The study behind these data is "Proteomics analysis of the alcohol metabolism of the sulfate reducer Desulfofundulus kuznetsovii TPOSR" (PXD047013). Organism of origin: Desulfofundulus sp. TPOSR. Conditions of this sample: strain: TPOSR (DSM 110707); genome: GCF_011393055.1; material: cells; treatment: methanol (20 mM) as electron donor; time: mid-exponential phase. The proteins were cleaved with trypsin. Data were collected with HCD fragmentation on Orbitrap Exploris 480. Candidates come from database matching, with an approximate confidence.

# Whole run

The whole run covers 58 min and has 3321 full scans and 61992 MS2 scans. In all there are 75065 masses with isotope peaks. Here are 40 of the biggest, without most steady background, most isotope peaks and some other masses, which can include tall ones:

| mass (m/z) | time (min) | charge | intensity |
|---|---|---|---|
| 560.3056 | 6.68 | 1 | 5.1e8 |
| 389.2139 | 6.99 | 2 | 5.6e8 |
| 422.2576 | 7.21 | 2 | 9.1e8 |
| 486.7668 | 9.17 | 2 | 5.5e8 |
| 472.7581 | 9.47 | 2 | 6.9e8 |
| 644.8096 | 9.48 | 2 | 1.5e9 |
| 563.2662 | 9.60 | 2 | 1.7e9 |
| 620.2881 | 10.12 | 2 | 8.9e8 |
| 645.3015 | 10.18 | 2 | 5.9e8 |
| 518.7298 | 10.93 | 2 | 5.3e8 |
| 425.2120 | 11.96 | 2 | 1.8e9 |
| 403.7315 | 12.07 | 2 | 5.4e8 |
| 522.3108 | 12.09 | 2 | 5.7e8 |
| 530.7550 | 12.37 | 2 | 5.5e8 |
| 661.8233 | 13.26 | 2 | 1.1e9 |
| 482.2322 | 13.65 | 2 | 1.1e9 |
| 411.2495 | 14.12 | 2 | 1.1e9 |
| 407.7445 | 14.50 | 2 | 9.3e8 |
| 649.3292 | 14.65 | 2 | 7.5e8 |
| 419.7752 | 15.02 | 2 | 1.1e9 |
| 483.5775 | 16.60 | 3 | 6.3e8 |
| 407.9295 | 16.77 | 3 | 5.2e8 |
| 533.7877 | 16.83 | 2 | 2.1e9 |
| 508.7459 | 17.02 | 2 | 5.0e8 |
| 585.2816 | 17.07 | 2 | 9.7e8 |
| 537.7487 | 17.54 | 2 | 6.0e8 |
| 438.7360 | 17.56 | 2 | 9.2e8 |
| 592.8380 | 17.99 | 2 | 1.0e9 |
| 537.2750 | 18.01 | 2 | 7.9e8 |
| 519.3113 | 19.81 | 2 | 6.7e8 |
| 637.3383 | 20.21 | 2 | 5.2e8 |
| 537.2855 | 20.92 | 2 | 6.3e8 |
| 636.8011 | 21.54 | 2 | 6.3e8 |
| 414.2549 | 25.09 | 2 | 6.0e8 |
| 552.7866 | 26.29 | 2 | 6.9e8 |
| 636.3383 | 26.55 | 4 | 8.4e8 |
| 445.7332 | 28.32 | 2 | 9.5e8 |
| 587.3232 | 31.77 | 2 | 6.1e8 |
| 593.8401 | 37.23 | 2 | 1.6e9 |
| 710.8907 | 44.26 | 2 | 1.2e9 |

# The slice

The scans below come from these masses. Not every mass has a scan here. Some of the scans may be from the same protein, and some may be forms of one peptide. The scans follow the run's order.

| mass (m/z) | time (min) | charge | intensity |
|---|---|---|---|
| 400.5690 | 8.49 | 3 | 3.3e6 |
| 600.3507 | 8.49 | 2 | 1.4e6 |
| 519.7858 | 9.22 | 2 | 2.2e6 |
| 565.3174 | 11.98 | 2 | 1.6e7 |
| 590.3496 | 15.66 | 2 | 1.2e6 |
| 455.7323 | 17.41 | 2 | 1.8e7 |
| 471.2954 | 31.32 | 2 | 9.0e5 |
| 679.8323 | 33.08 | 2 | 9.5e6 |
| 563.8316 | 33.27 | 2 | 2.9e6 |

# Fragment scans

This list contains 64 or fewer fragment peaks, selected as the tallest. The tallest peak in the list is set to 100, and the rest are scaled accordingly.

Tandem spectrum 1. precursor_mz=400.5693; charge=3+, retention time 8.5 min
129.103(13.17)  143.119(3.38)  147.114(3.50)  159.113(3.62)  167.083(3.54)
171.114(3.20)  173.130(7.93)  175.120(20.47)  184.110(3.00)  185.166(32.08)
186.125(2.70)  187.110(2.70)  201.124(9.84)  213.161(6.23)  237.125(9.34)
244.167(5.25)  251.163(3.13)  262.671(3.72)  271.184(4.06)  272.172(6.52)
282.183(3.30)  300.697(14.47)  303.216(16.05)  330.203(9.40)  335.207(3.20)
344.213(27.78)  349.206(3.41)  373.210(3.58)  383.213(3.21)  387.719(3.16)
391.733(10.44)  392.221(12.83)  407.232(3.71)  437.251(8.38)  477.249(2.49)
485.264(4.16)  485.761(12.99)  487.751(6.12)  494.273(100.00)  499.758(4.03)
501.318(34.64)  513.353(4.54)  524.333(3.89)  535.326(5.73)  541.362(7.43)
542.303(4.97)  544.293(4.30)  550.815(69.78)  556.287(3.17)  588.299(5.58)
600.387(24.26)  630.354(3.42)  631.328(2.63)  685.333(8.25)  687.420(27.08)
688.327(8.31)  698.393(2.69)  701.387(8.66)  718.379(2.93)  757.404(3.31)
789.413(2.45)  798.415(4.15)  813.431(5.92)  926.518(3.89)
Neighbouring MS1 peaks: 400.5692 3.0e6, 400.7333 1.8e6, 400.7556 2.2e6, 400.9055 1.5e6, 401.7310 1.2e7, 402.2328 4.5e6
Likeliest peptide: VLNVDRAEKR
Confidence: high
Lower-ranked matches: n/a
Fragment ions:
mz,ion
175.120,y1
185.166,a2
213.161,b2
303.216,y2
330.203,y5²⁺
349.206,b6²⁺
387.719,y6²⁺
437.251,y7²⁺
485.264,y8-H2O²⁺
485.761,y8-NH3²⁺
494.273,y8²⁺
542.303,y9-NH3²⁺
550.815,y9²⁺
757.404,y6-NH3

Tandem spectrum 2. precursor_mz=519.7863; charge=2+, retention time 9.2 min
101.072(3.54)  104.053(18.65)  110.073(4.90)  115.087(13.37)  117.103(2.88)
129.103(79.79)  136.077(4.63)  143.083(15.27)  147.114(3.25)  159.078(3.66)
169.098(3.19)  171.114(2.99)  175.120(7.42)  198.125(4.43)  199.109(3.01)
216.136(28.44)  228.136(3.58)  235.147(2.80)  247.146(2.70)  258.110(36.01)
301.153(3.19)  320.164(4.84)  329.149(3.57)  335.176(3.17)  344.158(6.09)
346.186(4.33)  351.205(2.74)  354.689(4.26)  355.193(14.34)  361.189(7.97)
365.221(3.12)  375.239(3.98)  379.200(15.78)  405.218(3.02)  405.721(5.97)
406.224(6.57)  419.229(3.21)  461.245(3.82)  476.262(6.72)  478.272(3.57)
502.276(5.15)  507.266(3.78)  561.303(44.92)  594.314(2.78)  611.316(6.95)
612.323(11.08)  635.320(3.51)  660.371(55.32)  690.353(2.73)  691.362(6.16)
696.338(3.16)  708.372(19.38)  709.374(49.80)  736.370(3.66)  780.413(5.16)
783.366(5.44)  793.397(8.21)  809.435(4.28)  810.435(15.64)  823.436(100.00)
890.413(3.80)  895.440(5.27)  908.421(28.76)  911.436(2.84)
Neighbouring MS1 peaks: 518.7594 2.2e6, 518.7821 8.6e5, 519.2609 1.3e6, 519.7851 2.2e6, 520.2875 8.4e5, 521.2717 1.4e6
Likeliest peptide: SKYVGETVR
Confidence: high
Lower-ranked matches: n/a
Fragment ions:
mz,ion
136.077,immonium Y
175.120,y1
198.125,b2-H2O
199.109,b2-NH3
216.136,b2
320.164,int. YVG
351.205,a3
361.189,b3-H2O
375.239,y3
379.200,b3
461.245,b4-NH3
478.272,b4
561.303,y5
660.371,y6
823.436,y7

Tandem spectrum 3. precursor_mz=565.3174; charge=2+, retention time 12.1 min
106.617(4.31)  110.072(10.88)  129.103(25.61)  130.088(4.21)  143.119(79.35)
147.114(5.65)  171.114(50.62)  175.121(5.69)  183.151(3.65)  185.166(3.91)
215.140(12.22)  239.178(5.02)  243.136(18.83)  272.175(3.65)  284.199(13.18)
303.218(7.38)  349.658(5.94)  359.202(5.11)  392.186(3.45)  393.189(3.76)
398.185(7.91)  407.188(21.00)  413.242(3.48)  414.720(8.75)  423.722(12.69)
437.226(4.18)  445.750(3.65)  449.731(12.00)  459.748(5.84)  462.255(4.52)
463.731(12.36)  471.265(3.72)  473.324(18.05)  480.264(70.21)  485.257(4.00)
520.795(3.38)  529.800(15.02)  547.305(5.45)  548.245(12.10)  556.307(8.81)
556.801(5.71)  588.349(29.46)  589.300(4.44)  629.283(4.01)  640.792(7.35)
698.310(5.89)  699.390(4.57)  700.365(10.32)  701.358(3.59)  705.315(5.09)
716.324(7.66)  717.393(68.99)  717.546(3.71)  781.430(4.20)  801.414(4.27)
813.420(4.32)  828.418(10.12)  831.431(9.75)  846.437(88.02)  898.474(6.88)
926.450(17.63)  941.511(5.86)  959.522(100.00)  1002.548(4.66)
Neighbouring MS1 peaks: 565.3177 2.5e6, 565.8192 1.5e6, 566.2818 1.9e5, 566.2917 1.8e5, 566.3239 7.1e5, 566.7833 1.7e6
Likeliest peptide: AVLEEDAVRK
Confidence: high
Lower-ranked matches: n/a
Fragment ions:
mz,ion
129.103,y1-H2O
130.088,y1-NH3
143.119,a2
147.114,y1
171.114,b2
215.140,int. LE-CO
243.136,int. LE
284.199,b3
303.218,y2
359.202,y6²⁺
413.242,b4
414.720,y7-H2O²⁺
423.722,y7²⁺
473.324,y4
480.264,y8²⁺
520.795,y9-H2O²⁺
529.800,y9²⁺
556.307,precursor-H2O²⁺
556.801,precursor-NH3²⁺
588.349,y5
700.365,y6-NH3
717.393,y6
828.418,y7-H2O
846.437,y7
941.511,y8-H2O
959.522,y8

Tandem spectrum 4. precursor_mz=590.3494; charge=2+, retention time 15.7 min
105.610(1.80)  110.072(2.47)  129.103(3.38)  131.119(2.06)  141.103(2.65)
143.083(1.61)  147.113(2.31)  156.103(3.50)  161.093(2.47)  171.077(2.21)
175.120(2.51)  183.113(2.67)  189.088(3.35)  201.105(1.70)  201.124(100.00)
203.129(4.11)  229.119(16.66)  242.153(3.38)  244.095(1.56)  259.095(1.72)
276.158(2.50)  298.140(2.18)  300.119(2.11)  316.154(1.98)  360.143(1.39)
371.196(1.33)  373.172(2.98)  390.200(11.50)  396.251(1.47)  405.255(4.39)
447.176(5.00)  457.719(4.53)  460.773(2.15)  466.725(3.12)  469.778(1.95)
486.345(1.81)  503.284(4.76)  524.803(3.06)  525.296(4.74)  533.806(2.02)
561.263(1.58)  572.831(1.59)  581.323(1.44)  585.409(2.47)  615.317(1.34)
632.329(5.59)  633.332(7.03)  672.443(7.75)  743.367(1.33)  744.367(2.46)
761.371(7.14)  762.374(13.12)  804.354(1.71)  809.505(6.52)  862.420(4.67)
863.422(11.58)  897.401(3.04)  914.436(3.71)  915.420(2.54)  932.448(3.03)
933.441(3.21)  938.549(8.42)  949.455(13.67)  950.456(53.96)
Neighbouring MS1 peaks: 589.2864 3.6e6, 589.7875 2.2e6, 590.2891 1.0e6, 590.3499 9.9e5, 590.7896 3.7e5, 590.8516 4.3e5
Likeliest peptide: LQEHSVVLVR
Confidence: high
Lower-ranked matches: n/a
Fragment ions:
mz,ion
110.072,immonium H
175.120,y1
242.153,b2
298.140,b5²⁺
371.196,b3
396.251,y7-H2O²⁺
405.255,y7²⁺
460.773,y8-H2O²⁺
469.778,y8²⁺
486.345,y4
503.284,b9²⁺
524.803,y9-H2O²⁺
525.296,y9-NH3²⁺
533.806,y9²⁺
585.409,y5
672.443,y6
809.505,y7
938.549,y8

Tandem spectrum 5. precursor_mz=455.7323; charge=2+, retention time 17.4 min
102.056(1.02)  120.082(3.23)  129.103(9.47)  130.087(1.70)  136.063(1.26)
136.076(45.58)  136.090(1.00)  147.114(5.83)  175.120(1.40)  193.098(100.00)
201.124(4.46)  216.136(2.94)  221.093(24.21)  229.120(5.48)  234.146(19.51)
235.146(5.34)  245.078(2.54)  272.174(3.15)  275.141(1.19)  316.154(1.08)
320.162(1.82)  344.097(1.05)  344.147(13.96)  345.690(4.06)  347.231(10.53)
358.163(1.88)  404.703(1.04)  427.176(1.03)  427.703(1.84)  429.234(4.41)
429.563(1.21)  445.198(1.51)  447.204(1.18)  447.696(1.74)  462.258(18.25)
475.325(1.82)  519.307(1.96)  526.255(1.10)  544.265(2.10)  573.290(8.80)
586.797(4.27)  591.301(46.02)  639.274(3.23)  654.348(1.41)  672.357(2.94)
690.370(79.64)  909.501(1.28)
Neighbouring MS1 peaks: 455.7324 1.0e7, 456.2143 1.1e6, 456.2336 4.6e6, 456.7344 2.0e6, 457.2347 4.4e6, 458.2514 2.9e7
Likeliest peptide: GYVEDLSK
Confidence: high
Lower-ranked matches: n/a
Fragment ions:
mz,ion
102.056,immonium E
129.103,y1-H2O
130.087,y1-NH3
136.076,immonium Y
147.114,y1
193.098,a2
201.124,int. LS
216.136,y2-H2O
221.093,b2
229.120,int. VE
234.146,y2
245.078,int. ED
316.154,int. DLS
320.162,b3
344.147,int. VED
345.690,y6²⁺
347.231,y3
358.163,int. EDL
445.198,int. EDLS
462.258,y4
573.290,y5-H2O
591.301,y5
672.357,y6-H2O
690.370,y6

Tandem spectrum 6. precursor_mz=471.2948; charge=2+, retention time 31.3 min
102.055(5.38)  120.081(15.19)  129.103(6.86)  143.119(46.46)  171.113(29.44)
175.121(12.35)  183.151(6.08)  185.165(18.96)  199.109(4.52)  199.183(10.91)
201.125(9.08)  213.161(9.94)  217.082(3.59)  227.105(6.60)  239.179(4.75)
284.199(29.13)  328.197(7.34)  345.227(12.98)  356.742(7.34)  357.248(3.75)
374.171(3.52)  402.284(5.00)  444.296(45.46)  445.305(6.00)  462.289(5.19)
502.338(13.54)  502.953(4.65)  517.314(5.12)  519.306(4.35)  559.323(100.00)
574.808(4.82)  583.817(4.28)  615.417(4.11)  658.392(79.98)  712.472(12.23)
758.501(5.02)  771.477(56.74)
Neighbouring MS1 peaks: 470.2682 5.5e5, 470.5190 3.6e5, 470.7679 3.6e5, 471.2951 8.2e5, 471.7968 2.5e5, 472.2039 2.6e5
Likeliest peptide: GLLVDVGLR
Confidence: high
Lower-ranked matches: n/a
Fragment ions:
mz,ion
143.119,a2
171.113,b2
175.121,y1
185.165,int. LV-CO
213.161,int. LV
284.199,b3
328.197,y3-NH3
345.227,y3
444.296,y4
462.289,precursor-H2O²⁺
559.323,y5
658.392,y6
771.477,y7

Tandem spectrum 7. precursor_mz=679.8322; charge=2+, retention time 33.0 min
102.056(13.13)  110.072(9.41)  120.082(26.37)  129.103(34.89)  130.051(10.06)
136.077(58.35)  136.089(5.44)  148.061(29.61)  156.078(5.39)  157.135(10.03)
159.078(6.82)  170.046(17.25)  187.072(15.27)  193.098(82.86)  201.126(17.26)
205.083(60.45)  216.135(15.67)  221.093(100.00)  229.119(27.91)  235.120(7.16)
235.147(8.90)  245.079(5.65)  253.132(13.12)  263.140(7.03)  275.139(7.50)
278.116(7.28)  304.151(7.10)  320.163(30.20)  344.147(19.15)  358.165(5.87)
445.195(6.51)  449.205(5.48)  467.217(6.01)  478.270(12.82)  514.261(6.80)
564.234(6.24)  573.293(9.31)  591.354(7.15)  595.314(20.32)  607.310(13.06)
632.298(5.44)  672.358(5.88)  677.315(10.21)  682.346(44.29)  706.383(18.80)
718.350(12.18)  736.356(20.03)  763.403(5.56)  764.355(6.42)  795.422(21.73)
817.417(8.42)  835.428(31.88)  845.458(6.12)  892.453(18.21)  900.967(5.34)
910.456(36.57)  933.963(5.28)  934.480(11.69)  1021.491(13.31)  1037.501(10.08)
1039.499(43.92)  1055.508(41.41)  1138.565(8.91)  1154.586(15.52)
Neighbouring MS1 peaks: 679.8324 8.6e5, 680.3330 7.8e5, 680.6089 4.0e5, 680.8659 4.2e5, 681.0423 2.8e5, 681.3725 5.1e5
Relative to scan 5, this peptide measures about 448.20 Da heavier. The peaks in common include scan 5's b2 and b3. Moved by the same mass: scan 5's y1 to 595.314 (y5 here), y2 to 682.346 (y6 here), y3 to 795.422 (y7 here), y4 to 910.456 (y8 here), y5 to 1039.499 (y9 here).
Likeliest peptide: GYVEDLSKYVGE
Confidence: high
Lower-ranked matches: n/a
Fragment ions:
mz,ion
102.056,immonium E
130.051,y1-H2O
136.077,immonium Y
148.061,y1
187.072,y2-H2O
193.098,a2
201.126,int. LS
205.083,y2
216.135,int. SK
221.093,b2
229.119,int. VE
235.147,int. YV-CO
245.079,int. ED
263.140,int. YV
304.151,y3
320.163,b3
344.147,int. VED
358.165,int. EDL
445.195,int. EDLS
449.205,b4
467.217,y4
478.270,int. SKYV
564.234,b5
595.314,y5
677.315,b6
682.346,y6
736.356,a7
764.355,b7
795.422,y7
892.453,b8
910.456,y8
1021.491,y9-H2O
1037.501,b9-H2O
1039.499,y9
1055.508,b9
1138.565,y10
1154.586,b10

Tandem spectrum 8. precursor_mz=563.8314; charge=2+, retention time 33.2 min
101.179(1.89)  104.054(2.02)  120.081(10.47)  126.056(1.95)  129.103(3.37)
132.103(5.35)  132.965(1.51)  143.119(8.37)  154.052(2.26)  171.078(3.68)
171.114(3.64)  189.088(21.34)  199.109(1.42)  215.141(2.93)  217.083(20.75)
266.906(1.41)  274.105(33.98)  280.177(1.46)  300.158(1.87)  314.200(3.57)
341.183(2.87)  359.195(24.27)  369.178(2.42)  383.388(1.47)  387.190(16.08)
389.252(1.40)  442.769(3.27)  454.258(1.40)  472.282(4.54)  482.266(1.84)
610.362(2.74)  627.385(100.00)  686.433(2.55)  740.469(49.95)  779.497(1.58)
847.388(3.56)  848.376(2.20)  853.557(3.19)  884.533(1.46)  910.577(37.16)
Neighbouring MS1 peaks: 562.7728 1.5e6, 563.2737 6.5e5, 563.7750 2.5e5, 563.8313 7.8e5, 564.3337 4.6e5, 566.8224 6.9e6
Likeliest peptide: SEGIIPLREL
Confidence: high
Lower-ranked matches: n/a
Fragment ions:
mz,ion
132.103,y1
143.119,int. GI-CO
171.114,int. GI
189.088,a2
217.083,b2
274.105,b3
300.158,int. EGI
314.200,y5²⁺
359.195,a4
369.178,b4-H2O
387.190,b4
482.266,b5-H2O
610.362,y5-NH3
627.385,y5
740.469,y6
853.557,y7
910.577,y8

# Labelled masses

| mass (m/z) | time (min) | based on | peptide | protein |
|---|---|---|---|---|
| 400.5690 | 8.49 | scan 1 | VLNVDRAEKR | ispH |
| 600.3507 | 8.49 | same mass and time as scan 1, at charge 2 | VLNVDRAEKR | ispH |
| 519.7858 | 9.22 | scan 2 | SKYVGETVR | ispH |
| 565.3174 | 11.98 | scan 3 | AVLEEDAVRK | ispH |
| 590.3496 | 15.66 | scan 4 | LQEHSVVLVR | rpsL |
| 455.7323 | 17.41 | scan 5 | GYVEDLSK | ispH |
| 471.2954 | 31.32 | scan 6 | GLLVDVGLR | ispH |
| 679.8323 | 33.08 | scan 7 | GYVEDLSKYVGE | ispH |
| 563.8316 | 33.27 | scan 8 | SEGIIPLREL | ispH |

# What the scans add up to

- Scans 1, 2, 3, 5, 6, 7 and 8: 7 peptides of 4-hydroxy-3-methylbut-2-enyl diphosphate reductase (ispH, A0A1M6HHQ0, Desulfofundulus thermosubterraneus). These scans cover residues 368-377, 446-454, 465-479, 498-507 and 657-666 of its 709 residues.